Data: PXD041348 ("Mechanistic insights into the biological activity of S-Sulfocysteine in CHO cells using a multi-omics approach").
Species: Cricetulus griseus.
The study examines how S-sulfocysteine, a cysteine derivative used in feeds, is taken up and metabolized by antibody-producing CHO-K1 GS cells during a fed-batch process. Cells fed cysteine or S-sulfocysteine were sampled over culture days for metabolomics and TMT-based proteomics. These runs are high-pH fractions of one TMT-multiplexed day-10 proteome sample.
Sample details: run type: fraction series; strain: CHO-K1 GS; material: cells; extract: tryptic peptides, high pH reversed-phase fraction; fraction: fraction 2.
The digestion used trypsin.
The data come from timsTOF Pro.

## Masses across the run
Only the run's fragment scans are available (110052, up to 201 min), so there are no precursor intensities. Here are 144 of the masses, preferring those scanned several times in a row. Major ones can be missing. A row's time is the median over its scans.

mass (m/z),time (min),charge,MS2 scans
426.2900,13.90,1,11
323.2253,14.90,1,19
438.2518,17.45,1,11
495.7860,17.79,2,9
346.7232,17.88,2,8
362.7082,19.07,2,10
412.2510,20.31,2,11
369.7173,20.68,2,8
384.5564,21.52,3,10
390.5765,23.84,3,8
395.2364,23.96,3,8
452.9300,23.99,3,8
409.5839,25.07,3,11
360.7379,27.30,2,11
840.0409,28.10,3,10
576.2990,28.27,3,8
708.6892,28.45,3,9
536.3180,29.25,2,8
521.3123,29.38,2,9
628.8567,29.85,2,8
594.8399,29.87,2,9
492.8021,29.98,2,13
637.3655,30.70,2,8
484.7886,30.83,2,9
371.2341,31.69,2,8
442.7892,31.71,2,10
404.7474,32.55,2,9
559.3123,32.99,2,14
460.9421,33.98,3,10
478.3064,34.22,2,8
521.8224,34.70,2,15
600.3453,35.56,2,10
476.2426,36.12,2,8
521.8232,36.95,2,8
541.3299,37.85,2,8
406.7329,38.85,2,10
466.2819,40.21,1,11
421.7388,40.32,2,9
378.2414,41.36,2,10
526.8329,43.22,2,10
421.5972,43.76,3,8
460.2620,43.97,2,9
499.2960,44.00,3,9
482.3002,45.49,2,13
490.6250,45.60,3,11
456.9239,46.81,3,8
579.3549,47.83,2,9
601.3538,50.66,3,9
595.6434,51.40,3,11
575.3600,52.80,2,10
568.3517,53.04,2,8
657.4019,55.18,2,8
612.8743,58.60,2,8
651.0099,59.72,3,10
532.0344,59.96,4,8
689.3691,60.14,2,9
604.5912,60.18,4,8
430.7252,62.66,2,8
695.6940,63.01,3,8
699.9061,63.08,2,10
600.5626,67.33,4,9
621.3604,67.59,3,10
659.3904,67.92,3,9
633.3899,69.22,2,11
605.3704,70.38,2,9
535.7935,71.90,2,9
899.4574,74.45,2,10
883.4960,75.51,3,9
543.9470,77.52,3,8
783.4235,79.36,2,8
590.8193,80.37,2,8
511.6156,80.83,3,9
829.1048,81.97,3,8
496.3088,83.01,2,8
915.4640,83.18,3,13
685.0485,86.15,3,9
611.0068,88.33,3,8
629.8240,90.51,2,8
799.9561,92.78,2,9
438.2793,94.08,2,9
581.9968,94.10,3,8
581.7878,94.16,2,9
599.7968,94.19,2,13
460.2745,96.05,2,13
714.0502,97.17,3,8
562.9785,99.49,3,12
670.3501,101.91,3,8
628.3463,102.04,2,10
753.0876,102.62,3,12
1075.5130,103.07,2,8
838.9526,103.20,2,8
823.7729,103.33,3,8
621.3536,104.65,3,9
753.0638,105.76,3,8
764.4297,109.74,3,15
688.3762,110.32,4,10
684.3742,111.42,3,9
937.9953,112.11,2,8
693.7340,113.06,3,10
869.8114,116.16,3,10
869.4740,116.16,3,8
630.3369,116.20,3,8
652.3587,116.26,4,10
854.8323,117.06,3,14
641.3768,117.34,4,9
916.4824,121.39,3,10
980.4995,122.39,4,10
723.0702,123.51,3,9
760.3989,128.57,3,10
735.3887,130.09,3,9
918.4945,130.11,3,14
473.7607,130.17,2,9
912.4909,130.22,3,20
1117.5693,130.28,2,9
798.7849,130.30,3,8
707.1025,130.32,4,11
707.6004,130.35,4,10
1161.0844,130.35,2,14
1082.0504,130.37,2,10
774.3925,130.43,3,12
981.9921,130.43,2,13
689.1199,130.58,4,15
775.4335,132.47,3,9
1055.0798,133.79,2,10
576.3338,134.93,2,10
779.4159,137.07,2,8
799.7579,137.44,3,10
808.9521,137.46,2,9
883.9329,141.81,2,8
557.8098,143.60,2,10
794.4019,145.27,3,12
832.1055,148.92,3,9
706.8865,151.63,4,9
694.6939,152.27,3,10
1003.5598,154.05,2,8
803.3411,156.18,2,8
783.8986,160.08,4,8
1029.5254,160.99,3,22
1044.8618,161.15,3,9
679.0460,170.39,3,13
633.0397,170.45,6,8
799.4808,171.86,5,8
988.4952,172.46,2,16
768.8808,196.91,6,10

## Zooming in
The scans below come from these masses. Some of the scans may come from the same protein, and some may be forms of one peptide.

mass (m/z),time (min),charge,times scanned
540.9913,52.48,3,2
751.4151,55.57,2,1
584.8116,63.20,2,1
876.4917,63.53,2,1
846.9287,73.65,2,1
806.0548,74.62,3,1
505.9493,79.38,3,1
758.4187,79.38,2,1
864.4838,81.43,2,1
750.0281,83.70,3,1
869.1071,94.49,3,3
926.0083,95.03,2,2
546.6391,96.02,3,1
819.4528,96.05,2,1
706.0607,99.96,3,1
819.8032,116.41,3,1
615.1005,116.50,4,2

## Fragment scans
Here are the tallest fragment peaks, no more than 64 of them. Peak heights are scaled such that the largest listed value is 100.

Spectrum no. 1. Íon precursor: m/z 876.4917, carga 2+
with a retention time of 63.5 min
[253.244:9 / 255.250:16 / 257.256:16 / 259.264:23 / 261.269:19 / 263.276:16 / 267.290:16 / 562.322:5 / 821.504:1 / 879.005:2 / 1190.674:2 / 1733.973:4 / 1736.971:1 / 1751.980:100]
Leading candidate: [+304.2071]-QEPGTNQEIK[+304.2071] - 0.60
Source protein: Glutathione peroxidase (Gpx4, A0A9J7CH71), if the peptide is right
Explained peaks: 562.322 is b2, 821.504 is y4, 1190.674 is y8, 1751.980 is p

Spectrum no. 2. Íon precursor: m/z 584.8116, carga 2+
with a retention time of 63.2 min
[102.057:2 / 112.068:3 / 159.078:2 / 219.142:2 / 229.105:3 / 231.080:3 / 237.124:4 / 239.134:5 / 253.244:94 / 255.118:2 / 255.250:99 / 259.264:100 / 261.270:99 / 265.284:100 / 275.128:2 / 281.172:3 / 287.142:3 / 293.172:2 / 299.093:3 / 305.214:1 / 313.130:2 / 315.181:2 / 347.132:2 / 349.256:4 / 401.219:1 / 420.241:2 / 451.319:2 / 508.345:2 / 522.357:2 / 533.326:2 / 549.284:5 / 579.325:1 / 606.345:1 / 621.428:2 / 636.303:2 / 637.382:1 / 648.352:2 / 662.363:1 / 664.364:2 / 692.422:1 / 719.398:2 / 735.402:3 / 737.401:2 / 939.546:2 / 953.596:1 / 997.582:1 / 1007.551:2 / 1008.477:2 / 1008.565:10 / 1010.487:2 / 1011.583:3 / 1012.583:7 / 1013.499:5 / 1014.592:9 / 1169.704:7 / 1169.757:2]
Leading candidate: no confident match

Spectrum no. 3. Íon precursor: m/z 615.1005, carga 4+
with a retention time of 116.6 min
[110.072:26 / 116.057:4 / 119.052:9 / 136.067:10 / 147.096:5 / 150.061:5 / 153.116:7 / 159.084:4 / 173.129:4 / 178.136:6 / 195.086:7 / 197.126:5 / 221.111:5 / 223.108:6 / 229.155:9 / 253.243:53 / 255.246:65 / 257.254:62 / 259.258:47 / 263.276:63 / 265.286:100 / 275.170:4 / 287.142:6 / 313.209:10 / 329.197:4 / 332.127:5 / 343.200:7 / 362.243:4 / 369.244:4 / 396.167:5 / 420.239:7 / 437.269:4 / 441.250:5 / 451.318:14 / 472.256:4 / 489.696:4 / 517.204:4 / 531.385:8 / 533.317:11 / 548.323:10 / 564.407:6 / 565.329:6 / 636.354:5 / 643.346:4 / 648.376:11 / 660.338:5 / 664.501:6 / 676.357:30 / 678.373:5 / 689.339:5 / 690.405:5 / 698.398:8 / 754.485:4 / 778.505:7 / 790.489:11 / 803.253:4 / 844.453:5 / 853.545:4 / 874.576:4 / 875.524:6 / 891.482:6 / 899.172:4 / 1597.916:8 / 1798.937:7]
Leading candidate: [+304.2071]-DQQLAALQQEHLDVIK[+304.2071] - 0.90
Source protein: Golgin subfamily A member 3 isoform X1 (Golga3, A0A9J7GW86)
Explained peaks: 110.072 is immonium H, 420.239 is b1, 451.318 is y1, 533.317 is y11^3, 564.407 is y2, 648.376 is a3, 676.357 is b3, 698.398 is y9-H2O^2, 778.505 is y4, 1597.916 is y11

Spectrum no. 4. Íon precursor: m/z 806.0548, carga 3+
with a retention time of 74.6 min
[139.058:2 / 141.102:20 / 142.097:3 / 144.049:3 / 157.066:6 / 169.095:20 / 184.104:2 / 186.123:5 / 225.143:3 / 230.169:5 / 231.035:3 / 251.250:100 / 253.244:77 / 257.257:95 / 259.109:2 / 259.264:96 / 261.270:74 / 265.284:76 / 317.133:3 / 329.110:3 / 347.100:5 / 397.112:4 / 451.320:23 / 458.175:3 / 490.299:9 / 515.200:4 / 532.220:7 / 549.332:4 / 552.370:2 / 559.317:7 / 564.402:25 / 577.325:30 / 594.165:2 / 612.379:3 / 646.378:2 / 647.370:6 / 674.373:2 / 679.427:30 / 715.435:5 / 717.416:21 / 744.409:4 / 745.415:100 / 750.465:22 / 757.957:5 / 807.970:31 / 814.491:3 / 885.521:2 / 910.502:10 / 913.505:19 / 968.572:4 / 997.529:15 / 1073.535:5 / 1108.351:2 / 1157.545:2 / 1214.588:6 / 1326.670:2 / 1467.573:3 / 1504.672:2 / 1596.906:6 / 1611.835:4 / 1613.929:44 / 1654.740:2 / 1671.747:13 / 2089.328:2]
Leading candidate: [+304.2071]-GQSPAPAC[+57.0215]EGC[+57.0215]SC[+57.0215]ADLK[+304.2071] - 0.99
Source protein: 2-(3-amino-3-carboxypropyl)histidine synthase subunit 1 (DPH1, A0A8C2MDK8)
Explained peaks: 347.100 is int. C[+57.0215]EG, 451.320 is y1, 490.299 is b2, 549.332 is a3, 559.317 is b3-H2O, 564.402 is y2, 577.325 is b3, 674.373 is b4, 679.427 is y3, 717.416 is a5, 745.415 is b5, 750.465 is y4, 910.502 is y5, 913.505 is b7, 997.529 is y6, 1073.535 is b8, 1157.545 is y7, 1214.588 is y8, 1654.740 is y12-NH3, 1671.747 is y12

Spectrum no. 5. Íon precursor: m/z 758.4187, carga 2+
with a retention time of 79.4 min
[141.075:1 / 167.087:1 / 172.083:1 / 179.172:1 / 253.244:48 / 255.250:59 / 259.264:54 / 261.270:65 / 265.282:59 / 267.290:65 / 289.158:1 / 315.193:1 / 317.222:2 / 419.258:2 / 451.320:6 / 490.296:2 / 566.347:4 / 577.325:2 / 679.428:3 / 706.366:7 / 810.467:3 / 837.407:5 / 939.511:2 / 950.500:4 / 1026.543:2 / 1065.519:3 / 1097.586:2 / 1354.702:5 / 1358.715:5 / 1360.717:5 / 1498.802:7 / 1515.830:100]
Leading candidate: [+304.2071]-NASEMIDK[+304.2071] - 0.90
Source protein: ATP synthase subunit gamma (LOC100760824, G3GR61)
Explained peaks: 419.258 is b1, 451.320 is y1, 490.296 is b2, 566.347 is y2, 577.325 is b3, 679.428 is y3, 706.366 is b4, 810.467 is y4, 837.407 is b5, 939.511 is y5, 950.500 is b6, 1026.543 is y6, 1065.519 is b7, 1097.586 is y7, 1515.830 is p

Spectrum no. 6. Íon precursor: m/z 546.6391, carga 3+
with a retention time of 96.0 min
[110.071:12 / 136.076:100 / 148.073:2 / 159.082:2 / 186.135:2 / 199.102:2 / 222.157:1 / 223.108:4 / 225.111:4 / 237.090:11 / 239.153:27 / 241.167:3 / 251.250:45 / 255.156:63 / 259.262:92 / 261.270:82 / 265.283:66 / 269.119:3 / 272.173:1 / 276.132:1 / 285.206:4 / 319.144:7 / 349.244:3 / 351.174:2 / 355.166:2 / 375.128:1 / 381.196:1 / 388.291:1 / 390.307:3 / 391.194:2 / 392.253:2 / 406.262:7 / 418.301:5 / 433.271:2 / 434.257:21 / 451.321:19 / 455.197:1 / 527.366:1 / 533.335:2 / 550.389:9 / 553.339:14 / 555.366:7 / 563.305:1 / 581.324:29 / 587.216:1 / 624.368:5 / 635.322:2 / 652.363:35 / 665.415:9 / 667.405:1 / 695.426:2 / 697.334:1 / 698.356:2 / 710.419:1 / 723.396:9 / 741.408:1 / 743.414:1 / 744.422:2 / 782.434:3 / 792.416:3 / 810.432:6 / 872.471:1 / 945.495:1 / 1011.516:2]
Leading candidate: [+304.2071]-EFAASYDVK[+304.2071] - 0.99
Source protein: Glutathione peroxidase (Gpx4, A0A9J7CH71)
Explained peaks: 136.076 is immonium Y, 406.262 is a1, 434.257 is b1, 451.321 is y1, 550.389 is y2, 581.324 is b2, 624.368 is a3, 652.363 is b3, 665.415 is y3, 723.396 is b4, 782.434 is a5, 792.416 is b5-H2O, 810.432 is b5

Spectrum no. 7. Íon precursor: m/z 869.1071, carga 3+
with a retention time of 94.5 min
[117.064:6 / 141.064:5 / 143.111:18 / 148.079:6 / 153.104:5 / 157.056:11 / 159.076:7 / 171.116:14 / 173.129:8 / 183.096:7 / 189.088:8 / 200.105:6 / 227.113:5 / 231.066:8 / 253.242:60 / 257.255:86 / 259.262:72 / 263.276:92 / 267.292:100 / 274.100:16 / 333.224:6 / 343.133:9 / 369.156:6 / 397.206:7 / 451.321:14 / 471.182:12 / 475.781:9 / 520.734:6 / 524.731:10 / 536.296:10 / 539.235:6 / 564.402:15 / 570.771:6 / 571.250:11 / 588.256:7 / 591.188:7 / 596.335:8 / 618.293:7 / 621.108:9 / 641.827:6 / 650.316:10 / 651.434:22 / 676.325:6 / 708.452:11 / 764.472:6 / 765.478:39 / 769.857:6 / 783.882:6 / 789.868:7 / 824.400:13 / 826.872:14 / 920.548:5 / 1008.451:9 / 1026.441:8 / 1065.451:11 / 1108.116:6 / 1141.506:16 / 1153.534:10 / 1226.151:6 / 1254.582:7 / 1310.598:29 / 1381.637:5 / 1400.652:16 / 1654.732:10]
Leading candidate: [+304.2071]-TEDSSDSGGLGSTGDAVGGSLK[+304.2071] - 0.90
Source protein: Golgin subfamily A member 3 isoform X1 (Golga3, A0A9J7GW86)
Explained peaks: 451.321 is y1, 564.402 is y2, 596.335 is y10-NH3^2, 651.434 is y3, 708.452 is y4, 765.478 is y5, 824.400 is b5, 1008.451 is b7-H2O, 1026.441 is b7, 1065.451 is b8-H2O, 1310.598 is b11

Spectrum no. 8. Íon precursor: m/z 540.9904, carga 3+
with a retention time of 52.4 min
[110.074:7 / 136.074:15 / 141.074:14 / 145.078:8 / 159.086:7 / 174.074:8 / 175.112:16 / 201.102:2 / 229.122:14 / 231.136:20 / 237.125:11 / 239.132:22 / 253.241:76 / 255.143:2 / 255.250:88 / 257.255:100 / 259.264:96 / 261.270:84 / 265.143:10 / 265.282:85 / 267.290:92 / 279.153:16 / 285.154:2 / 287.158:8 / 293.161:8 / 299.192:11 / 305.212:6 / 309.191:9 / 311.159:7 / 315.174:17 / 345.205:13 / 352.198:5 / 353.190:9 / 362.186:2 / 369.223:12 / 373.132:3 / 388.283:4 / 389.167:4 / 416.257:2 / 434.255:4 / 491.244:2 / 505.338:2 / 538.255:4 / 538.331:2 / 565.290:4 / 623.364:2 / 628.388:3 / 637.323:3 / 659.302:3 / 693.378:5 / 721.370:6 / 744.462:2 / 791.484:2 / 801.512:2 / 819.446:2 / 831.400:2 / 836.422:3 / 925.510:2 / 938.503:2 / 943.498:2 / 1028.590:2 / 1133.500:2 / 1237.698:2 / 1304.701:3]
Leading candidate: [+304.2071]-EASEVK[+304.2071]PPR - 0.90
Source protein: Lysine-specific histone demethylase 1A (Kdm1a, A0A9J7FBJ8)
Explained peaks: 255.143 is y2-NH3, 305.212 is whole tag, 352.198 is y3-NH3, 369.223 is y3, 434.255 is b1, 693.378 is a4, 721.370 is b4, 801.512 is y4

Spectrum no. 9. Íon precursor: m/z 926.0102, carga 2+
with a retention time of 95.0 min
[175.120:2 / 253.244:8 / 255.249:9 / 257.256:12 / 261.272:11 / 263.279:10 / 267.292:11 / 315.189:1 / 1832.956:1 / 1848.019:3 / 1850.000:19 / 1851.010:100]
Leading candidate: [+304.2071]-ELESTQQTLQTIR - 0.60
Source protein: Golgin subfamily A member 3 isoform X1 (Golga3, A0A9J7GW86), if the peptide is right
Explained peaks: 175.120 is y1, 1851.010 is p

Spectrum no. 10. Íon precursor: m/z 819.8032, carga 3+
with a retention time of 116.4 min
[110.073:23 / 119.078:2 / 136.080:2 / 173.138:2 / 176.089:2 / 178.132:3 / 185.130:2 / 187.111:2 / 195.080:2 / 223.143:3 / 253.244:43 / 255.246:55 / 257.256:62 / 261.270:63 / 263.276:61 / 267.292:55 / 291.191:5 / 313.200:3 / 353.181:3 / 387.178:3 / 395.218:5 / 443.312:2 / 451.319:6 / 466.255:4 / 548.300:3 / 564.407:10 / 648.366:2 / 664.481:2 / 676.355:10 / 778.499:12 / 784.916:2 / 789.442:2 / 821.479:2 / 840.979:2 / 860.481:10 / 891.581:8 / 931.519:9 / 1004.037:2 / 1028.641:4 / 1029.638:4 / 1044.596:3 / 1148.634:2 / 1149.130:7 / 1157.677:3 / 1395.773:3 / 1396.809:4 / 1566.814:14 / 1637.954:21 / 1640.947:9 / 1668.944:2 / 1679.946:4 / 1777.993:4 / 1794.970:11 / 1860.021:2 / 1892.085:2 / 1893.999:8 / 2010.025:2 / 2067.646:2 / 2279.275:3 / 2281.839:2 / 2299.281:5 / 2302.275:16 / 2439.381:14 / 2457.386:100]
Same neutral mass as scan 3, at another charge and at about the same time. Recurring here: scan 3's b3, y1, y2 and y4.
Leading candidate: [+304.2071]-DQQLAALQQEHLDVIK[+304.2071] - 0.99
Source protein: Golgin subfamily A member 3 isoform X1 (Golga3, A0A9J7GW86)
Explained peaks: 110.073 is immonium H, 451.319 is y1, 548.300 is b2, 564.407 is y2, 648.366 is a3, 676.355 is b3, 778.499 is y4, 789.442 is b4, 860.481 is b5, 891.581 is y5, 931.519 is b6, 1004.037 is b15^2, 1028.641 is y6, 1029.638 is y6 M+1, 1044.596 is b7, 1157.677 is y7, 1395.773 is y9-H2O, 1566.814 is b11, 1668.944 is y12, 1892.085 is y14-H2O, 1893.999 is b14, 2457.386 is p

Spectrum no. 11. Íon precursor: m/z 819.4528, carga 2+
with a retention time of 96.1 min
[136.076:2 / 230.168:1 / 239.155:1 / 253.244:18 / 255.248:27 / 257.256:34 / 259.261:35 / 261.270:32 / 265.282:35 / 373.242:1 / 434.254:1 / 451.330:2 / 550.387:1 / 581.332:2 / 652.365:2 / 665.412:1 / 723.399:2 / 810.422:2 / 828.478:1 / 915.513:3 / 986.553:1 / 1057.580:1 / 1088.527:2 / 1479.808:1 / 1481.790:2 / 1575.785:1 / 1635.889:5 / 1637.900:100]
Same neutral mass as scan 6, at another charge and at about the same time. Shared peaks include scan 6's b1, b2, b3, b4, b5, y2 and y3.
Leading candidate: [+304.2071]-EFAASYDVK[+304.2071] - 0.90
Source protein: Glutathione peroxidase (Gpx4, A0A9J7CH71)
Explained peaks: 136.076 is immonium Y, 434.254 is b1, 550.387 is y2, 581.332 is b2, 652.365 is b3, 665.412 is y3, 723.399 is b4, 810.422 is b5, 828.478 is y4, 915.513 is y5, 986.553 is y6, 1057.580 is y7, 1088.527 is b7, 1637.900 is p

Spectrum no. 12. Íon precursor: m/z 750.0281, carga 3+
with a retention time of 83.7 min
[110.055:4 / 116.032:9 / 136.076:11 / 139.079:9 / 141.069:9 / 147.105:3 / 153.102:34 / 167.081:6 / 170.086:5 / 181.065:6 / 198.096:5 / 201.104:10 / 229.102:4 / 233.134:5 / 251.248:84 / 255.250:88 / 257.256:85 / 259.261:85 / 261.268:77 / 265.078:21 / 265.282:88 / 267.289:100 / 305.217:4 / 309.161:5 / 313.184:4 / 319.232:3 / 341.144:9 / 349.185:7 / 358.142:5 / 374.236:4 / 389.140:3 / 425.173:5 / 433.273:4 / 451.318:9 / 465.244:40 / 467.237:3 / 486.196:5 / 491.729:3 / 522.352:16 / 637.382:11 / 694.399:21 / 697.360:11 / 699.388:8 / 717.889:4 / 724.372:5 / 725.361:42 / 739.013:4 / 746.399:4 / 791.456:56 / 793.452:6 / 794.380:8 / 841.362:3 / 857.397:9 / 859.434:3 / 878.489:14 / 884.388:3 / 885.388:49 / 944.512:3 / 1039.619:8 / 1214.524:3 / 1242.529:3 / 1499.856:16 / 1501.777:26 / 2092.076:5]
Leading candidate: [+304.2071]-C[+57.0215]PYC[+57.0215]PMEQSPGDAK[+304.2071] - 0.99
Source protein: E3 ubiquitin-protein transferase RMND5A isoform X2 (Rmnd5a, A0A8C2LAD9)
Explained peaks: 136.076 is immonium Y, 341.144 is int. PGDA, 358.142 is int. PME, 451.318 is y1, 465.244 is b1, 522.352 is y2, 637.382 is y3, 694.399 is y4, 697.360 is a3, 725.361 is b3, 791.456 is y5, 857.397 is a4, 878.489 is y6, 885.388 is b4, 1214.524 is a7, 1242.529 is b7

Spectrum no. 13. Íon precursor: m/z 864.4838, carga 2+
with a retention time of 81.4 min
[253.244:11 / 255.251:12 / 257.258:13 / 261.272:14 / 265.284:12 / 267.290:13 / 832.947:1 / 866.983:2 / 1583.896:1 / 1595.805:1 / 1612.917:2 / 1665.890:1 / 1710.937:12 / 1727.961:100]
Leading candidate: [+304.2071]-LETGAPRPPATVTN - 0.60
Source protein: AP-1 complex subunit mu-1-like protein (H671_1g1642, A0A061IMF9), if the peptide is right
Explained peaks: 1727.961 is p

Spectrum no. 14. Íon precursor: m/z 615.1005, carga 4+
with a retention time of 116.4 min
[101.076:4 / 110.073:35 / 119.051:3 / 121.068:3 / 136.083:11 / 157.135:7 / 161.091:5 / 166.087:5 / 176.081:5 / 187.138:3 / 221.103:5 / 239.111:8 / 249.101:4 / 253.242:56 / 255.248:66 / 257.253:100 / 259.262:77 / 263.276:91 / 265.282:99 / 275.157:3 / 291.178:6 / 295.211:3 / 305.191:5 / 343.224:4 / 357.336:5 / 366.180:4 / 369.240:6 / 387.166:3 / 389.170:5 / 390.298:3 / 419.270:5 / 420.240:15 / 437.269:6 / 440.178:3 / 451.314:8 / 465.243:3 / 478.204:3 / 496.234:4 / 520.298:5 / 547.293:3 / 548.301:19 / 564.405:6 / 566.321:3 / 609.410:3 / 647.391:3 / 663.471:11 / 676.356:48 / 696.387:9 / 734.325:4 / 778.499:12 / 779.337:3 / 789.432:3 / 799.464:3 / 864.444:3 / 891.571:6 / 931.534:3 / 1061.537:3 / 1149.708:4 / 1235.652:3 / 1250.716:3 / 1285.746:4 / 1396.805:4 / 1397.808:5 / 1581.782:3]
The same precursor as scan 3 and at about the same time. The peaks in common include that scan's b1, b3, y1, y2 and y4.
Leading candidate: [+304.2071]-DQQLAALQQEHLDVIK[+304.2071] - 0.99
Source protein: Golgin subfamily A member 3 isoform X1 (Golga3, A0A9J7GW86)
Explained peaks: 110.073 is immonium H, 420.240 is b1, 451.314 is y1, 465.243 is int. HLDV, 520.298 is a2, 548.301 is b2, 564.405 is y2, 663.471 is y3, 676.356 is b3, 778.499 is y4, 789.432 is b4, 799.464 is y11^2, 891.571 is y5, 931.534 is b6, 1285.746 is y8

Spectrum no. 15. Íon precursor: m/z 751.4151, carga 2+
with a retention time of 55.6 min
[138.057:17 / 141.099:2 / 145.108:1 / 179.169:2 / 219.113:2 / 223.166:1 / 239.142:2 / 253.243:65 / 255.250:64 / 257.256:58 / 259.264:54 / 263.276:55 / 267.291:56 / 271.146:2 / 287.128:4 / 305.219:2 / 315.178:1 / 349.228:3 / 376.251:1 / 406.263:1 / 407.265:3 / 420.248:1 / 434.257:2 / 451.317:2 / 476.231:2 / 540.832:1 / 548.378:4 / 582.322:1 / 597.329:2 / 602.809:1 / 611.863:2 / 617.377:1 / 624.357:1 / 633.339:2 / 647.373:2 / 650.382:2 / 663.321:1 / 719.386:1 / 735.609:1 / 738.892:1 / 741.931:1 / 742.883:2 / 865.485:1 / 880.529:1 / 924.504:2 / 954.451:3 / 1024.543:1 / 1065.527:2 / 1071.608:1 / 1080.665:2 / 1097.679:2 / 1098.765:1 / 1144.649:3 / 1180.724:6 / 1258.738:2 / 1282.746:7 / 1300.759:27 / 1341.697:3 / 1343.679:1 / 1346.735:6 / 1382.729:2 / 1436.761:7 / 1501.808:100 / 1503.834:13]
Leading candidate: unidentified

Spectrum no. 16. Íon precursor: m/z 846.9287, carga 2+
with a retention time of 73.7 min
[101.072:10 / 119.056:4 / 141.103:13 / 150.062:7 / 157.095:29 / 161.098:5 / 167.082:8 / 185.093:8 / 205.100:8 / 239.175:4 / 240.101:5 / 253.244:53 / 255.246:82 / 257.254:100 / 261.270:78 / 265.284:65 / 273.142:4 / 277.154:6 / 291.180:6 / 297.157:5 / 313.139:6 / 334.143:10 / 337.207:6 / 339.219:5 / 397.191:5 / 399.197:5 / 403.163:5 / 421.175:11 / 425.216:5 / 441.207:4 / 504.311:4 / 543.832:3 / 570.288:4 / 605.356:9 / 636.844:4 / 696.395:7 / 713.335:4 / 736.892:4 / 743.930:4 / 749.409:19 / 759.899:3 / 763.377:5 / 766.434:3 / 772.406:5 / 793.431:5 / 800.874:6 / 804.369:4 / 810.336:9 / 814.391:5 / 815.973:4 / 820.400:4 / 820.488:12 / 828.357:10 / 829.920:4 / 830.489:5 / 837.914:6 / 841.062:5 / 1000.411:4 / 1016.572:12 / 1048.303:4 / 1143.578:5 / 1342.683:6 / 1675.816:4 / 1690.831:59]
Leading candidate: [+304.2071]-QATSGVPAQQSPSM - 0.90
Source protein: Lysine-specific histone demethylase 1A (Kdm1a, A0A9J7FBJ8)
Explained peaks: 101.072 is immonium Q, 334.143 is y3, 403.163 is y4-H2O, 421.175 is y4, 504.311 is b2, 605.356 is b3, 749.409 is b5, 828.357 is y8-NH3, 837.914 is p-H2O^2, 1016.572 is b8, 1342.683 is b11-NH3

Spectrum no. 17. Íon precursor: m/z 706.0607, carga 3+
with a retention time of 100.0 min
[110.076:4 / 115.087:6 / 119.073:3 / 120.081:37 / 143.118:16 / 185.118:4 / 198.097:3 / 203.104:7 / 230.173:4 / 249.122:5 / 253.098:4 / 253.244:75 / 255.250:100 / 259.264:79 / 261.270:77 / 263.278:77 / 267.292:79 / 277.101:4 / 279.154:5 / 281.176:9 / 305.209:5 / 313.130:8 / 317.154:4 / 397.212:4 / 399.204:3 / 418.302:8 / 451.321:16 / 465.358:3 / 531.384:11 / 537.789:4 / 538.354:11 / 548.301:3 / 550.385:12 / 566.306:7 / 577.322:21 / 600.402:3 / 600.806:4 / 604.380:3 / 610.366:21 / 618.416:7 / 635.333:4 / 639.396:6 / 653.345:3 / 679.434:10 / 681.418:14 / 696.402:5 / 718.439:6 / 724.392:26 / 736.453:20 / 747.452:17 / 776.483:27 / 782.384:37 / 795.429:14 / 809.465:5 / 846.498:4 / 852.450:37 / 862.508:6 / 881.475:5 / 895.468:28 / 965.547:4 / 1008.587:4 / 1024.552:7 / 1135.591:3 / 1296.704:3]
Leading candidate: [+304.2071]-SSSSEILGSVEPTSK[+304.2071] - 0.90
Source protein: X-linked retinitis pigmentosa GTPase regulator (Rpgr, A0A9J7JT16)
Explained peaks: 451.321 is y1, 538.354 is y2, 548.301 is b3-H2O, 566.306 is b3, 635.333 is b4-H2O, 639.396 is y3, 653.345 is b4, 718.439 is y4-H2O, 736.453 is y4, 782.384 is b5, 895.468 is b6
Probable second peptide in the scan: [+304.2071]-LISENTEGSAQAPQLPR, 3+, precursor 705.72. Ions: 531.384 is b2, 610.366 is y5, 618.416 is b3, 747.452 is b4, 809.465 is y7, 1024.552 is y10

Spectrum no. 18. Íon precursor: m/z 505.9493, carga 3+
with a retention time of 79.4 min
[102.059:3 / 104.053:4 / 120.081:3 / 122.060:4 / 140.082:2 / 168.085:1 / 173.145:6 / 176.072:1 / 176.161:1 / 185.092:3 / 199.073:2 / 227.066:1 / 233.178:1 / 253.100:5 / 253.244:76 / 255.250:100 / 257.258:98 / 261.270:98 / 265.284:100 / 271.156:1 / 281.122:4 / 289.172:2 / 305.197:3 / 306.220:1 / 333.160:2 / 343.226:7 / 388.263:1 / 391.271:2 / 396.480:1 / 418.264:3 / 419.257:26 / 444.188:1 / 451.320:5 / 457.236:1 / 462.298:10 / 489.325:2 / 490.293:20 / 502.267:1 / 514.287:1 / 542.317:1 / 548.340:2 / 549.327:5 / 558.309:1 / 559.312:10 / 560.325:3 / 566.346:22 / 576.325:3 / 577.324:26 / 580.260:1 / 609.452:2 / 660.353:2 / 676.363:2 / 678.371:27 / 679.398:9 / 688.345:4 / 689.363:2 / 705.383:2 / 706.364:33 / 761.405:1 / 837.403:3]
Same neutral mass as scan 5, in a different charge state and at about the same time. Recurring here: scan 5's b1, b2, b3, b4, b5, y1 and y2.
Leading candidate: [+304.2071]-NASEMIDK[+304.2071] - 0.99
Source protein: ATP synthase subunit gamma (LOC100760824, G3GR61)
Explained peaks: 104.053 is immonium M, 419.257 is b1, 451.320 is y1, 462.298 is a2, 490.293 is b2, 548.340 is y2-H2O, 549.327 is a3, 559.312 is b3-H2O, 566.346 is y2, 577.324 is b3, 678.371 is a4, 706.364 is b4, 837.403 is b5

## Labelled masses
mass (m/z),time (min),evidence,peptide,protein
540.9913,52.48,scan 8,[+304.2071]-EASEVK[+304.2071]PPR,Kdm1a
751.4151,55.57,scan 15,unknown,-
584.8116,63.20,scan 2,unknown,-
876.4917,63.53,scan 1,[+304.2071]-QEPGTNQEIK[+304.2071] (uncertain),"Gpx4, if the peptide is right"
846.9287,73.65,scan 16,[+304.2071]-QATSGVPAQQSPSM,Kdm1a
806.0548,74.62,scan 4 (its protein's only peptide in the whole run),[+304.2071]-GQSPAPAC[+57.0215]EGC[+57.0215]SC[+57.0215]ADLK[+304.2071],DPH1 (rests on one peptide)
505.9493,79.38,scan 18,[+304.2071]-NASEMIDK[+304.2071],ATP synthase subunit gamma (G3GR61)
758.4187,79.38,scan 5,[+304.2071]-NASEMIDK[+304.2071],ATP synthase subunit gamma (G3GR61)
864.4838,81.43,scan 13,[+304.2071]-LETGAPRPPATVTN (uncertain),"AP-1 complex subunit mu-1-like protein (A0A061IMF9), if the peptide is right"
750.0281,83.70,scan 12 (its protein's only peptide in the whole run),[+304.2071]-C[+57.0215]PYC[+57.0215]PMEQSPGDAK[+304.2071],Rmnd5a (rests on one peptide)
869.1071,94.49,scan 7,[+304.2071]-TEDSSDSGGLGSTGDAVGGSLK[+304.2071],Golga3
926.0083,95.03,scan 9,[+304.2071]-ELESTQQTLQTIR (uncertain),"Golga3, if the peptide is right"
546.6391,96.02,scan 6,[+304.2071]-EFAASYDVK[+304.2071],Gpx4
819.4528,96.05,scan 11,[+304.2071]-EFAASYDVK[+304.2071],Gpx4
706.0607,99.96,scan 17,[+304.2071]-SSSSEILGSVEPTSK[+304.2071],Rpgr
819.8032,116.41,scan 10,[+304.2071]-DQQLAALQQEHLDVIK[+304.2071],Golga3
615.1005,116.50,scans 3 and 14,[+304.2071]-DQQLAALQQEHLDVIK[+304.2071],Golga3

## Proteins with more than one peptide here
- Scans 3, 7, 10 and 14: 2 peptides of Golgin subfamily A member 3 isoform X1 (Golga3, A0A9J7GW86). These scans cover residues 265-286 and 719-734 of its 1501 residues. Scan 9 may belong here too.
- Scans 8 and 16: 2 peptides of Lysine-specific histone demethylase 1A (Kdm1a, A0A9J7FBJ8). These scans cover residues 598-606 and 973-986 of its 986 residues.